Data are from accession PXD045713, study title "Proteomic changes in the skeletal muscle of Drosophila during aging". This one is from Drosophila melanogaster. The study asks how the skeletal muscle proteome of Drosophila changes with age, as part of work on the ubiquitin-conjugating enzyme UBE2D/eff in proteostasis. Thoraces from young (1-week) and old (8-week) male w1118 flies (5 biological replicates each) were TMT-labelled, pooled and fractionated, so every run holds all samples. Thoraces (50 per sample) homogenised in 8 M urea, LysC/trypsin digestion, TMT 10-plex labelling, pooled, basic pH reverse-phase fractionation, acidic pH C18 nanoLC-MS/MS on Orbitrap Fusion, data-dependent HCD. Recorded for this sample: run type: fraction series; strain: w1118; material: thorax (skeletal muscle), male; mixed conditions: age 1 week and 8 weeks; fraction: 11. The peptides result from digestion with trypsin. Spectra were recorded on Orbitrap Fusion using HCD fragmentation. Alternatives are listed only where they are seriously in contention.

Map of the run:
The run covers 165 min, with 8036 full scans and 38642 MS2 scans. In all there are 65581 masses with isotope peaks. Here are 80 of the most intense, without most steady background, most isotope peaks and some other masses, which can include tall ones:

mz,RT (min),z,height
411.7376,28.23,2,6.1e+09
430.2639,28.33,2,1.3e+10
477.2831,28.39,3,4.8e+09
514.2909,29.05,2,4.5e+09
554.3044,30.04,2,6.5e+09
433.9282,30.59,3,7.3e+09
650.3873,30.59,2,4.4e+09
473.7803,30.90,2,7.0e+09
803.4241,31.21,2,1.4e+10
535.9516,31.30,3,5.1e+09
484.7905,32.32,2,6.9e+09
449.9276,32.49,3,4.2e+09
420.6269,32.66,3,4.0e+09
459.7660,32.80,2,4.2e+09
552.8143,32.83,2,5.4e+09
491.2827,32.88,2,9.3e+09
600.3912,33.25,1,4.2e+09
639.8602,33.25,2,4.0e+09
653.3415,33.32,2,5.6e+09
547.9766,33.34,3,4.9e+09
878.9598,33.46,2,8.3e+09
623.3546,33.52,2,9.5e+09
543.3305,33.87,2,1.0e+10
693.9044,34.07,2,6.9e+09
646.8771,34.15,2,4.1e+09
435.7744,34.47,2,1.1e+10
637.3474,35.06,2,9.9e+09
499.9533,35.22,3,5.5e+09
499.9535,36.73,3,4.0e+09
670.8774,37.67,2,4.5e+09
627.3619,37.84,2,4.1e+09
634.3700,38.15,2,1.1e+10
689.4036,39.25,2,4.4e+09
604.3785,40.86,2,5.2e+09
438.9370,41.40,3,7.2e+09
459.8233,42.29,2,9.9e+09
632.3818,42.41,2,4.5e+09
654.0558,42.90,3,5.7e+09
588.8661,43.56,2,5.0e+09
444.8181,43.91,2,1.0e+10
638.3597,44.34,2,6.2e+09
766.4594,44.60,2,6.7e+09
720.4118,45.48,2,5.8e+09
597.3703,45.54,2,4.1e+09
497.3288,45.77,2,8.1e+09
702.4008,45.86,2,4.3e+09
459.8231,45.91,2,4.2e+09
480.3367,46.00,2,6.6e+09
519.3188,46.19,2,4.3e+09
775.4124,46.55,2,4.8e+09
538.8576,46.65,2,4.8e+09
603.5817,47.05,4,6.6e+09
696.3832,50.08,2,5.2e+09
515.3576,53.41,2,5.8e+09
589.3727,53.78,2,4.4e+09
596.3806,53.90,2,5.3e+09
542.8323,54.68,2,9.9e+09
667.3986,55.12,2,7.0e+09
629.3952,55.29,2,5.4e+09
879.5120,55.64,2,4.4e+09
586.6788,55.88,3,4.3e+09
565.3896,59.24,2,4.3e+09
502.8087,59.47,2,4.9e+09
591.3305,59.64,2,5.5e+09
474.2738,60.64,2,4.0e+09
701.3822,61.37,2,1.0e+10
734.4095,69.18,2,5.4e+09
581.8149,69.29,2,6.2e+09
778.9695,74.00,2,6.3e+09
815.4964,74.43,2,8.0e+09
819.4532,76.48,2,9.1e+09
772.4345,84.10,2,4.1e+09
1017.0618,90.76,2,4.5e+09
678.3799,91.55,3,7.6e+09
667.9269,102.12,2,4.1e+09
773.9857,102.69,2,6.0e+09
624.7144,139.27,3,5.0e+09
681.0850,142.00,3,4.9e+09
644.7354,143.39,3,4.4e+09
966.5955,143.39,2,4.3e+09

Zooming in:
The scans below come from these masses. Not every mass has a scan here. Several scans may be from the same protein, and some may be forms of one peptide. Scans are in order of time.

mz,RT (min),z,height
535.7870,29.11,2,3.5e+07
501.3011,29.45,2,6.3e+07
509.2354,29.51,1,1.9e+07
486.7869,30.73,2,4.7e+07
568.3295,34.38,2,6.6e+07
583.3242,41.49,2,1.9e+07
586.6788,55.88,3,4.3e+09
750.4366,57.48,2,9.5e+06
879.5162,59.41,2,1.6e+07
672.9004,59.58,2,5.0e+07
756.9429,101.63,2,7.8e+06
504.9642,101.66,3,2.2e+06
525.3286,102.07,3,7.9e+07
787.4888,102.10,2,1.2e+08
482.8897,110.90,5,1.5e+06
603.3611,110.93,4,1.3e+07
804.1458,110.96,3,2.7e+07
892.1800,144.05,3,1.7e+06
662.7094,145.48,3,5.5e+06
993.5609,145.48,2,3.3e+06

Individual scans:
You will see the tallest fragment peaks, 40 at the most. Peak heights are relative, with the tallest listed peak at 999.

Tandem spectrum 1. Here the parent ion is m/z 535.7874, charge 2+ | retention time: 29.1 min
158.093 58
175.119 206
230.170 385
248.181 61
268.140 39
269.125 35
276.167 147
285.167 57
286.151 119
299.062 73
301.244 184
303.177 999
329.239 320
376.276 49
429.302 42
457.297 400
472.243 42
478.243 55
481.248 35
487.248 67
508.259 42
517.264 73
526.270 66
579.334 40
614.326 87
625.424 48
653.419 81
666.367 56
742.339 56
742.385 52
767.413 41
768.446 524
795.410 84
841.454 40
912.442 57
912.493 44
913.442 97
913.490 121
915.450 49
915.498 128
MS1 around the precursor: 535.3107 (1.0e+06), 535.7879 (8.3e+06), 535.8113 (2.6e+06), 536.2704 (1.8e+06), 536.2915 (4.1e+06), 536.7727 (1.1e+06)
Matched peaks: y1 +R at 175.119; y2 +T at 276.167; y6 at 742.339; b1 +(tmt)-V at 329.239; b3 +SY at 579.334; b4 +S at 666.367; b5 +E at 795.410; y1-NH3 at 158.093; a1 at 301.244; a5 at 767.413; intact tag at 230.170
Possible sequences: {"(tmt)-VSYSETR": "98%"}
Source protein: GH23626p (Dmel\CG9519, Q9VY09)
Likely co-fragmented peptide: (tmt)-VQPVDQR, 2+, precursor 535.81. Ions: y2 at 303.177; b2 at 457.297; y5 at 614.326; b4 at 653.419; y6 at 742.385; b5 at 768.446

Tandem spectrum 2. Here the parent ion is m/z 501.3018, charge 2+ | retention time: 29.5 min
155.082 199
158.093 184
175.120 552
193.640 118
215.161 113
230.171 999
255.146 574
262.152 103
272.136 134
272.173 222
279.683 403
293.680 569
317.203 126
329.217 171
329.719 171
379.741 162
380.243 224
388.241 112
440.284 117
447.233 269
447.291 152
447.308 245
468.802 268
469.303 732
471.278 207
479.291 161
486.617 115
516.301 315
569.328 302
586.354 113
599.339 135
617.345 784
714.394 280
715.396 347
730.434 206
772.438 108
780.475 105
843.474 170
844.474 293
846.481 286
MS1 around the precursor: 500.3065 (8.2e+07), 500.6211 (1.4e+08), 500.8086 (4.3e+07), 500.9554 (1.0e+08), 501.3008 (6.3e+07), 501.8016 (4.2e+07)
Matched peaks: y1 +R at 175.120; y2 +P at 272.173; b1 +(tmt)-S at 317.203; b2 +A at 388.241; b3 +Q at 516.301; b4 +T at 617.345; b5 +L at 730.434; y1-NH3 at 158.093; y2-NH3 at 255.146; b4-H2O at 599.339; intact tag at 230.171
Possible sequences: {"(tmt)-SAQTLPR": "99%"}
Source protein: Chascon, isoform D (chas, X2JE77)

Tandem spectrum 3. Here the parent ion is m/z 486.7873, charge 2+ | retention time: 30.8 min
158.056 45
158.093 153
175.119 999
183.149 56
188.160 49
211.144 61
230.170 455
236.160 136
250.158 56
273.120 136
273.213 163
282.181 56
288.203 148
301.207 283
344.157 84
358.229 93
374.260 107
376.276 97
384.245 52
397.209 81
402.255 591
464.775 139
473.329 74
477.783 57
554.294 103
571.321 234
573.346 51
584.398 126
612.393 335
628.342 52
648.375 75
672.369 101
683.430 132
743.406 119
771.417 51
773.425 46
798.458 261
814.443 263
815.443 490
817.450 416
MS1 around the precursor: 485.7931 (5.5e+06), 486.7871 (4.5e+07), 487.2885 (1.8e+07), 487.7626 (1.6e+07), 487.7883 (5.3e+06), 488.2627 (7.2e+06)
Matched peaks: y1 +R at 175.119; y5 at 571.321; y6 +T at 672.369; b1 +(tmt)-A at 301.207; b2 +T at 402.255; b4 +PL at 612.393; b5 +A at 683.430; b6 +D at 798.458; y1-NH3 at 158.093; y2-NH3 at 273.120; y3-NH3 at 344.157; y5-NH3 at 554.294; b2-H2O at 384.245; a1 at 273.213; a2 at 374.260; a4 at 584.398; precursor-H2O^2 at 477.783; int PL-CO at 183.149; int PL at 211.144; int PLA at 282.181; int PLAD at 397.209; intact tag at 230.170
Possible sequences: {"(tmt)-ATPLADR": "99%"}
Source protein: Proliferating cell nuclear antigen 2 (PCNA2, Q9VIT0)

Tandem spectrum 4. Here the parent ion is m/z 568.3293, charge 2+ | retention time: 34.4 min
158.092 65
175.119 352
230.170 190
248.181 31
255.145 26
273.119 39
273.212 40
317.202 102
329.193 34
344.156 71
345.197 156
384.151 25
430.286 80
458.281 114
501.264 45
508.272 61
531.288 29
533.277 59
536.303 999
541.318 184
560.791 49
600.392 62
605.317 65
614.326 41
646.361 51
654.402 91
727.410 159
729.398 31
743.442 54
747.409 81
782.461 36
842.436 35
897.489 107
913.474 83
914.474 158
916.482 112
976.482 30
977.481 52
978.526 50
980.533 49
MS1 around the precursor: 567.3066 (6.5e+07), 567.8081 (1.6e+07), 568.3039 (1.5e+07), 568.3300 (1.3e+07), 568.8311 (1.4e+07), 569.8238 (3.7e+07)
Matched peaks: y1 +R at 175.119; b1 +(tmt)-S at 317.202; b3 +SE at 533.277; b4 +L at 646.361; b5 +T at 747.409; y1-NH3 at 158.092; b5-H2O at 729.398; intact tag at 230.170
Possible sequences: {"(tmt)-SSELTITR": "99%"}
Source protein: Dorsal-related immunity factor Dif (Dif, P98149)

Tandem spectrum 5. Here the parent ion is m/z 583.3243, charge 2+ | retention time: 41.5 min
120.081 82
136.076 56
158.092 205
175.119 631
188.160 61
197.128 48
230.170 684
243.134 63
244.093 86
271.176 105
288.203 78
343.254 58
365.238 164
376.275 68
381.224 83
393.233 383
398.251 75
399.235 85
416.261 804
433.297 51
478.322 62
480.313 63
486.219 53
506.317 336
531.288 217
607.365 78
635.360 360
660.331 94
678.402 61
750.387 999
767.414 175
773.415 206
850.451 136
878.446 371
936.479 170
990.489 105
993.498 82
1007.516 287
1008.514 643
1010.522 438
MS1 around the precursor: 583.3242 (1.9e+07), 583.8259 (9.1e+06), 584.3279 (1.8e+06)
Matched peaks: y1 +R at 175.119; y2 +L at 288.203; y3 +Q at 416.261; y4 +D at 531.288; y5 +E at 660.331; y6 +L at 773.415; b1 +(tmt)-Y at 393.233; b2 +L at 506.317; b3 +E at 635.360; b4 +D at 750.387; b5 +Q at 878.446; y1-NH3 at 158.092; y2-NH3 at 271.176; y3-H2O at 398.251; y3-NH3 at 399.235; a1 at 365.238; a2 at 478.322; a3 at 607.365; a5 at 850.451; int LE at 243.134; int DQ at 244.093; int LEDQ at 486.219; imm(Y) at 136.076; intact tag at 230.170
Possible sequences: {"(tmt)-YLEDQLR": "99%"}
Source protein: Molybdenum cofactor sulfurase (mal, Q9VRA2)

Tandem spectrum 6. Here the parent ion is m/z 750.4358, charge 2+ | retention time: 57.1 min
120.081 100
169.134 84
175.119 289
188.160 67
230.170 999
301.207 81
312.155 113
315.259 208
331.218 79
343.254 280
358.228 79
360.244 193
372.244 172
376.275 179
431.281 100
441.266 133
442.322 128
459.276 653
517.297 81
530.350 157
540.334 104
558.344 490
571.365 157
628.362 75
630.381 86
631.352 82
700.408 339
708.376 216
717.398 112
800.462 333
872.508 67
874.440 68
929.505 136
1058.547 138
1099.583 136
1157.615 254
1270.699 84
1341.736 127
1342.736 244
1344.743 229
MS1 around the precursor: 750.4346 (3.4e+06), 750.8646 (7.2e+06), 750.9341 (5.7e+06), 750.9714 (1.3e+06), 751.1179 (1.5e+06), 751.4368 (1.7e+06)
Matched peaks: y1 +R at 175.119; y7 at 800.462; y8 +E at 929.505; y9 +E at 1058.547; y10 +V at 1157.615; b1 +(tmt)-I at 343.254; b2 +V at 442.322; b3 +E at 571.365; b4 +E at 700.408; b8 at 1099.583; a1 at 315.259; intact tag at 230.170
Possible sequences: {"(tmt)-IVEEPTSNIIR": "99%"}
Source protein: Dorsal-related immunity factor Dif (Dif, P98149)

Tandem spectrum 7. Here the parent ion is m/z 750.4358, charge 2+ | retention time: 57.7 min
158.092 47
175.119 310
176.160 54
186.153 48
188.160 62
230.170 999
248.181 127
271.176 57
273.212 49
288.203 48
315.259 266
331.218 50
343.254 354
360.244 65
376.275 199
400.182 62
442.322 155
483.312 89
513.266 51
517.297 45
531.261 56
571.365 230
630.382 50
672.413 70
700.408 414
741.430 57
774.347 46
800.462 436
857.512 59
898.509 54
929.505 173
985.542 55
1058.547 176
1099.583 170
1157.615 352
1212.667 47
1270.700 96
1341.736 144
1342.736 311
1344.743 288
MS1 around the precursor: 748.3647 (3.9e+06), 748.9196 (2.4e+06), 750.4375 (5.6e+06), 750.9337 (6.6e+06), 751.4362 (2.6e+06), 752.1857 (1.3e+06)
Same precursor as scan 6. The peaks in common include that scan's b3, b4, b8, y1, y7, y8, y9 and y10.
Matched peaks: y1 +R at 175.119; y2 +I at 288.203; y7 at 800.462; y8 +E at 929.505; y9 +E at 1058.547; y10 +V at 1157.615; b1 +(tmt)-I at 343.254; b2 +V at 442.322; b3 +E at 571.365; b4 +E at 700.408; b6 +PT at 898.509; b7 +S at 985.542; b8 +N at 1099.583; b9 +I at 1212.667; y1-NH3 at 158.092; y2-NH3 at 271.176; a1 at 315.259; a4 at 672.413; precursor-H2O^2 at 741.430; int PTSN at 400.182; int PTSNI at 513.266; intact tag at 230.170
Possible sequences: {"(tmt)-IVEEPTSNIIR": "99%"}
Source protein: Dorsal-related immunity factor Dif (Dif, P98149)

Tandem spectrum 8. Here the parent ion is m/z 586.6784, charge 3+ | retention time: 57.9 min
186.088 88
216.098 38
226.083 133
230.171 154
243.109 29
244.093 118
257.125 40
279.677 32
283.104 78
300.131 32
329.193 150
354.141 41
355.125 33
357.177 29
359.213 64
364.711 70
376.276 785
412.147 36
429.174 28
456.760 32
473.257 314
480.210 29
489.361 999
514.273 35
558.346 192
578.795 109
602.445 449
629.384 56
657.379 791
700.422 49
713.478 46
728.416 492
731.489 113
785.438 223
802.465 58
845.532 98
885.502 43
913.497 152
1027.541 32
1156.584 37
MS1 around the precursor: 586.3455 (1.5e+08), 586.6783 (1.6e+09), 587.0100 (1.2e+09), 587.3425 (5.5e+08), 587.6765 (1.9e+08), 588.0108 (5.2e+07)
Matched peaks: y1 +K(tmt) at 376.276; y2 +L at 489.361; y3 +L at 602.445; y4 +E at 731.489; y5 +N at 845.532; b1 +(tmt)-E at 359.213; b2 +N at 473.257; b4 +IA at 657.379; b5 +A at 728.416; b6 +G at 785.438; b7 +Q at 913.497; b8 +N at 1027.541; b9 +E at 1156.584; y4-H2O at 713.478; a3 at 558.346; a4 at 629.384; a5 at 700.422; a7 at 885.502; int GQ at 186.088; int NE-CO at 216.098; int NE-H2O at 226.083; int QN at 243.109; int NE at 244.093; int AGQ at 257.125; int GQN at 300.131; int NEL at 357.177; int GQNE at 429.174; intact tag at 230.171
Possible sequences: {"(tmt)-ENIAAGQNELLK(tmt)": "99%"}
Source protein: Fructose-bisphosphate aldolase (Ald1, P07764)

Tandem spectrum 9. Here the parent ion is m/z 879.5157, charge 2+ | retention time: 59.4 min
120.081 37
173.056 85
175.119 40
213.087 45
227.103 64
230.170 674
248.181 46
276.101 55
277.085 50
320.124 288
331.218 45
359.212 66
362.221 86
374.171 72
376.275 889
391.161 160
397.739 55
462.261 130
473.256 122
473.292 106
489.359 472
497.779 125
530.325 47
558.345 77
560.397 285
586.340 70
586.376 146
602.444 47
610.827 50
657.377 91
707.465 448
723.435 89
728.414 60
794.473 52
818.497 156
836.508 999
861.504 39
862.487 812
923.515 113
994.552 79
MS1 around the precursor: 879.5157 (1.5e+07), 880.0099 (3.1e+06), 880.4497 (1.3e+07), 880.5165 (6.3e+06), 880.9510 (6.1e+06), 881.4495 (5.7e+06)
The same neutral mass as scan 8, in a different charge state, but 2 min later. Shared peaks include scan 8's b1, b2, b4, b5, y1, y2 and y3.
Matched peaks: y1 +K(tmt) at 376.275; y2 +L at 489.359; y3 +L at 602.444; b1 +(tmt)-E at 359.212; b2 +N at 473.256; b3 +I at 586.340; b4 +A at 657.377; b5 +A at 728.414; a1 at 331.218; a3 at 558.345; intact tag at 230.170
Possible sequences: {"(tmt)-ENIAAGQNELLK(tmt)": "99%"}
Source protein: Fructose-bisphosphate aldolase (Ald1, P07764)

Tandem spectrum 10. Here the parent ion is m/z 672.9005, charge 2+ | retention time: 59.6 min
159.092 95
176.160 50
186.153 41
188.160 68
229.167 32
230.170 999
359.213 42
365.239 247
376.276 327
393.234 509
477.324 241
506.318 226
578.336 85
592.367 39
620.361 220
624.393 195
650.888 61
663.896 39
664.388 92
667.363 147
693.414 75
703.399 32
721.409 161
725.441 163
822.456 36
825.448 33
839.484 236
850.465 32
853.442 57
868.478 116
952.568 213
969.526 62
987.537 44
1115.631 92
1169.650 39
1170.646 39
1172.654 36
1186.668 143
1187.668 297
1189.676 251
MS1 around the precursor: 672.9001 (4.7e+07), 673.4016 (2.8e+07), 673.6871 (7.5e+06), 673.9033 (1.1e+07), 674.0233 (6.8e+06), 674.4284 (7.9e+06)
Matched peaks: y1 +K(tmt) at 376.276; y2 +T at 477.324; y3 +F at 624.393; y4 +T at 725.441; y5 +N at 839.484; y6 +L at 952.568; b1 +(tmt)-Y at 393.234; b2 +L at 506.318; b3 +N at 620.361; b4 +T at 721.409; b5 +F at 868.478; b6 +T at 969.526; y5-NH3 at 822.456; b4-H2O at 703.399; b5-H2O at 850.465; a1 at 365.239; a3 at 592.367; a4 at 693.414; precursor-H2O^2 at 663.896; precursor-NH3^2 at 664.388; intact tag at 230.170
Possible sequences: {"(tmt)-YLNTFTK(tmt)": "99%"}
Source protein: Proliferating cell nuclear antigen 2 (PCNA2, Q9VIT0)

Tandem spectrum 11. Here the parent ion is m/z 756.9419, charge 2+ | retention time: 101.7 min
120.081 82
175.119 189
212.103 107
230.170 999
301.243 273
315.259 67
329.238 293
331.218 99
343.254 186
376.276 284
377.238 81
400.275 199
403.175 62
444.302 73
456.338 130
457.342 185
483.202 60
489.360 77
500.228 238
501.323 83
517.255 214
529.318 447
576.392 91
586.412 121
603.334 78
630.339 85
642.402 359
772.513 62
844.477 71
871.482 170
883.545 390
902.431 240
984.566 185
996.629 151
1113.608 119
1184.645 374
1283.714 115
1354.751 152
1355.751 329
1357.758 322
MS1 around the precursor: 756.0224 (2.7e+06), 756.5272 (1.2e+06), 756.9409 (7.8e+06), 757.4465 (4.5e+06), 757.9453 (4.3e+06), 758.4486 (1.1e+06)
Matched peaks: y1 +R at 175.119; y4 +PNM at 517.255; y5 +L at 630.339; y7 +LQ at 871.482; y8 +I at 984.566; y9 +E at 1113.608; y10 +A at 1184.645; b1 +(tmt)-V at 329.238; b2 +A at 400.275; b3 +E at 529.318; b4 +I at 642.402; b6 +LQ at 883.545; b7 +L at 996.629; y3-NH3 at 403.175; y4-NH3 at 500.228; a1 at 301.243; a3 at 501.323; int PN at 212.103; intact tag at 230.170
Possible sequences: {"(tmt)-VAEILQLPNMR": "99%"}
Source protein: GH08937p (ND-24, Q7JYN2)

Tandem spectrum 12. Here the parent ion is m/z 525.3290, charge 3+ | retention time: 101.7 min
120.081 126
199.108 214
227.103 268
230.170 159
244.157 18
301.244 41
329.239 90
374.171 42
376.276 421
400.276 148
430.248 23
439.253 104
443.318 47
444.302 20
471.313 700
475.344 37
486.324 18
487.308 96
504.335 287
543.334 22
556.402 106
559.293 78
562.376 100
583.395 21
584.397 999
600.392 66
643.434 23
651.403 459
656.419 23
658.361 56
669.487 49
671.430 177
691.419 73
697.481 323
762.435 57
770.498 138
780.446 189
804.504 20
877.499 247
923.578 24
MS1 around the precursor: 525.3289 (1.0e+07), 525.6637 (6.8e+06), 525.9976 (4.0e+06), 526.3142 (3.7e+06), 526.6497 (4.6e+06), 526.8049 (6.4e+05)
Matched peaks: y1 +K(tmt) at 376.276; y2 +Q at 504.335; y3 +F at 651.403; y4 +E at 780.446; y5 +P at 877.499; y5^2 at 439.253; b1 +(tmt)-V at 329.239; b2 +A at 400.276; b3 +A at 471.313; b4 +L at 584.397; b5 +I at 697.481; b7 +PE at 923.578; y2-H2O at 486.324; y2-NH3 at 487.308; y2-NH3^2 at 244.157; y4-H2O at 762.435; y5-H2O^2 at 430.248; y7-H2O^2 at 543.334; a1 at 301.244; a3 at 443.318; a4 at 556.402; a5 at 669.487; int PE-CO at 199.108; int PE at 227.103; int PEF at 374.171; imm(F) at 120.081; intact tag at 230.170
Possible sequences: {"(tmt)-VAALIPEFQK(tmt)": "99%"}
Source protein: 1-Cys peroxiredoxin (Prx6005-RA, H0RNE1)

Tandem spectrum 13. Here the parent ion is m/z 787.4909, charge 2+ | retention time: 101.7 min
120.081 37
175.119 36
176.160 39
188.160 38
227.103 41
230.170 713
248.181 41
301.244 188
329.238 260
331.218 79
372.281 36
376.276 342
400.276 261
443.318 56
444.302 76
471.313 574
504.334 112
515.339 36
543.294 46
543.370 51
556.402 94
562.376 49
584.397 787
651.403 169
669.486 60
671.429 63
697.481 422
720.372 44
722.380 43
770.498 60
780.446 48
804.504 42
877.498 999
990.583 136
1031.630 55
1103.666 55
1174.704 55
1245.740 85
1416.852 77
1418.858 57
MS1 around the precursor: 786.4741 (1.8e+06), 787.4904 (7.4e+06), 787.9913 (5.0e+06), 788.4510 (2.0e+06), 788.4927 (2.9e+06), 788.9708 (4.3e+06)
The same neutral mass as scan 12, in a different charge state and at about the same time. The peaks in common include that scan's b3, b4, b5, y1, y2, y3, y4 and y5.
Matched peaks: y1 +K(tmt) at 376.276; y2 +Q at 504.334; y3 +F at 651.403; y4 +E at 780.446; y5 +P at 877.498; y6 +I at 990.583; y7 +L at 1103.666; y8 +A at 1174.704; y9 +A at 1245.740; b1 +(tmt)-V at 329.238; b2 +A at 400.276; b3 +A at 471.313; b4 +L at 584.397; b5 +I at 697.481; a1 at 301.244; a2 at 372.281; a3 at 443.318; a4 at 556.402; a5 at 669.486; int PE at 227.103; imm(F) at 120.081; intact tag at 230.170
Possible sequences: {"(tmt)-VAALIPEFQK(tmt)": "99%"}
Source protein: 1-Cys peroxiredoxin (Prx6005-RA, H0RNE1)

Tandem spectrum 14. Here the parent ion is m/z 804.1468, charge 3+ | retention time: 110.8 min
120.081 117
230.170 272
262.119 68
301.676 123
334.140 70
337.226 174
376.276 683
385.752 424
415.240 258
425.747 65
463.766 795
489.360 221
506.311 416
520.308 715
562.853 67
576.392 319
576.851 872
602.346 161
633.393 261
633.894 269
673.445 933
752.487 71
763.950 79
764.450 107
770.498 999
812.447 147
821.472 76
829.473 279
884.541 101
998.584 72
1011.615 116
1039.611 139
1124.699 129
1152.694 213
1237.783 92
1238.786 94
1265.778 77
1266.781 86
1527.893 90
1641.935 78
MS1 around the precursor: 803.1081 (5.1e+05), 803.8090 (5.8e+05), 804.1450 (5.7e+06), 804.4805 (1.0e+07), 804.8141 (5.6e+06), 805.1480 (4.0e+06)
Matched peaks: y1 +K(tmt) at 376.276; y2 +I at 489.360; y3 +S at 576.392; y4 +P at 673.445; y4^2 at 337.226; y5 +P at 770.498; y5^2 at 385.752; y6 +N at 884.541; y7 +N at 998.584; b3 +(tmt)-RTD at 602.346; b3^2 at 301.676; b5 +LN at 829.473; b5^2 at 415.240; b6^2 +P at 463.766; b7 +I at 1039.611; b7^2 at 520.308; b8 +L at 1152.694; b8^2 at 576.851; b9 +I at 1265.778; b9^2 at 633.393; b11^2 +FN at 763.950; y5-H2O at 752.487; b5-NH3 at 812.447; a7 at 1011.615; a8 at 1124.699; a9 at 1237.783; int FN at 262.119; imm(F) at 120.081; intact tag at 230.170; b9^2 iso1 at 633.894; b11^2 iso1 at 764.450; a9 iso1 at 1238.786; b9 iso1 at 1266.781
Possible sequences: {"(tmt)-RTDLNPILIFNNPPSIK(tmt)": "99%"}
Source protein: Guanylate kinase (oya, Q9VTB3)

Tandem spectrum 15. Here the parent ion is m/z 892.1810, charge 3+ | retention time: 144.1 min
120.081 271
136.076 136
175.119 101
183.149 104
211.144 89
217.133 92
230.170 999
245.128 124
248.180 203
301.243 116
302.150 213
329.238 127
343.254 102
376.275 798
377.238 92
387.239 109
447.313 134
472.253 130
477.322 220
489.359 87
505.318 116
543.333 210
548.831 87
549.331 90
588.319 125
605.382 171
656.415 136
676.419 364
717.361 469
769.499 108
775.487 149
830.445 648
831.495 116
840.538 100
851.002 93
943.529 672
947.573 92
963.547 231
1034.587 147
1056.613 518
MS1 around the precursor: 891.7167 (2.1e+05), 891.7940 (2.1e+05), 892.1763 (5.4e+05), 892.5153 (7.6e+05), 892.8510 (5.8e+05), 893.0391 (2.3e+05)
Matched peaks: y1 +K(tmt) at 376.275; y2 +T at 477.322; y3 +Q at 605.382; y4 +A at 676.419; y5 +V at 775.487; y7 +GM at 963.547; y8 +A at 1034.587; b4 at 588.319; b5 +E at 717.361; b6 +I at 830.445; b7 +I at 943.529; b8 +I at 1056.613; int IP-CO at 183.149; int IP at 211.144; int PF-CO at 217.133; int PF at 245.128; int PFG at 302.150; int PFGIG at 472.253; imm(F) at 120.081; intact tag at 230.170
Possible sequences: {"(tmt)-ASAEEIIIPFGIGIAGMVAQTK(tmt)": "99%"}
Source protein: cGMP-specific 3',5'-cyclic phosphodiesterase (Pde6, Q9VFI9)

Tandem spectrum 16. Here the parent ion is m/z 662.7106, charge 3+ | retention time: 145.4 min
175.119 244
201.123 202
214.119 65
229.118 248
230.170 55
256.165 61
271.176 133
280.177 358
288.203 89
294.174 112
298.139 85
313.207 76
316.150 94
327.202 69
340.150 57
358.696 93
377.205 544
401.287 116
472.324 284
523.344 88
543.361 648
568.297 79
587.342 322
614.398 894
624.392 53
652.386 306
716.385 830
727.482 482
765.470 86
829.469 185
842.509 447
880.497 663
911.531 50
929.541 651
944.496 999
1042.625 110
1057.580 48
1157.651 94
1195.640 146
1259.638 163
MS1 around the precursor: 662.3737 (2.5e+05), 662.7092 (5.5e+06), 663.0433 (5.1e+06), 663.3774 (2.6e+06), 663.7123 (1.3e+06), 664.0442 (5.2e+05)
Matched peaks: y1 +R at 175.119; y2 +L at 288.203; y3 +I at 401.287; y4 +A at 472.324; y5 +A at 543.361; y6 +A at 614.398; y7 +L at 727.482; y8 +D at 842.509; y9 +S at 929.541; y10 +L at 1042.625; y11 +D at 1157.651; b1 +(tmt)-M(ox) at 377.205; b3 +PL at 587.342; b4 +E at 716.385; b5 +L at 829.469; b6 +D at 944.496; b7 +L at 1057.580; b9 +SD at 1259.638; y2-NH3 at 271.176; y9-H2O at 911.531; b3-CH4SO at 523.344; b4-CH4SO at 652.386; b5-CH4SO at 765.470; b6-CH4SO at 880.497; b9-CH4SO at 1195.640; int LS at 201.123; int AAA at 214.119; int LD at 229.118; int LAA at 256.165; int DLS-H2O at 298.139; int DLS at 316.150; int LAAA at 327.202; int PLELD at 568.297; intact tag at 230.170
Possible sequences: {"(tmt)-M(ox)PLELDLSDLAAAILR": "99%"}
Source protein: Msr-110, isoform C (Msr-110, Q8IQ63)

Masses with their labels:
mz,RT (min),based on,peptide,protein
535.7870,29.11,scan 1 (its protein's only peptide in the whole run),(tmt)-VSYSETR,GH23626p (Q9VY09) (rests on one peptide)
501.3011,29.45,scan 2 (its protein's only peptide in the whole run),(tmt)-SAQTLPR,chas (rests on one peptide)
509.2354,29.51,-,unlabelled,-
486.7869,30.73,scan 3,(tmt)-ATPLADR,PCNA2
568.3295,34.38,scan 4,(tmt)-SSELTITR,Dif
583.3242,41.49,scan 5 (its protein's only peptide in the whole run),(tmt)-YLEDQLR,mal (rests on one peptide)
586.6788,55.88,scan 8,(tmt)-ENIAAGQNELLK(tmt),Ald1
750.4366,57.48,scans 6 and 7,(tmt)-IVEEPTSNIIR,Dif
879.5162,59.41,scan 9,(tmt)-ENIAAGQNELLK(tmt),Ald1
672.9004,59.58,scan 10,(tmt)-YLNTFTK(tmt),PCNA2
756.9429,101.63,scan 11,(tmt)-VAEILQLPNMR,ND-24
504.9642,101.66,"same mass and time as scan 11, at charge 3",(tmt)-VAEILQLPNMR,ND-24
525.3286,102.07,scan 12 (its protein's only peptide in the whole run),(tmt)-VAALIPEFQK(tmt),1-Cys peroxiredoxin (H0RNE1) (rests on one peptide)
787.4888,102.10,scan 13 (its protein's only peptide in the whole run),(tmt)-VAALIPEFQK(tmt),1-Cys peroxiredoxin (H0RNE1) (rests on one peptide)
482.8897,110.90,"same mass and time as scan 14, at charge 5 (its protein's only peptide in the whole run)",(tmt)-RTDLNPILIFNNPPSIK(tmt),oya (rests on one peptide)
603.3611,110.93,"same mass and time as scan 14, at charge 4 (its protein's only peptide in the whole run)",(tmt)-RTDLNPILIFNNPPSIK(tmt),oya (rests on one peptide)
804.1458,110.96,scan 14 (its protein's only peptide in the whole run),(tmt)-RTDLNPILIFNNPPSIK(tmt),oya (rests on one peptide)
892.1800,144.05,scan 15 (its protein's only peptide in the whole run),(tmt)-ASAEEIIIPFGIGIAGMVAQTK(tmt),Pde6 (rests on one peptide)
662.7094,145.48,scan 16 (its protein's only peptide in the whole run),(tmt)-M(ox)PLELDLSDLAAAILR,Msr-110 (rests on one peptide)
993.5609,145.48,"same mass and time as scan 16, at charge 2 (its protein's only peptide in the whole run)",(tmt)-M(ox)PLELDLSDLAAAILR,Msr-110 (rests on one peptide)

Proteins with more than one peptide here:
- Scans 3 and 10: 2 peptides of Proliferating cell nuclear antigen 2 (PCNA2, Q9VIT0). These scans cover residues 206-219 of its 255 residues.
- Scans 4, 6 and 7: 2 peptides of Dorsal-related immunity factor Dif (Dif, P98149). These scans cover residues 82-92 and 252-259 of its 667 residues.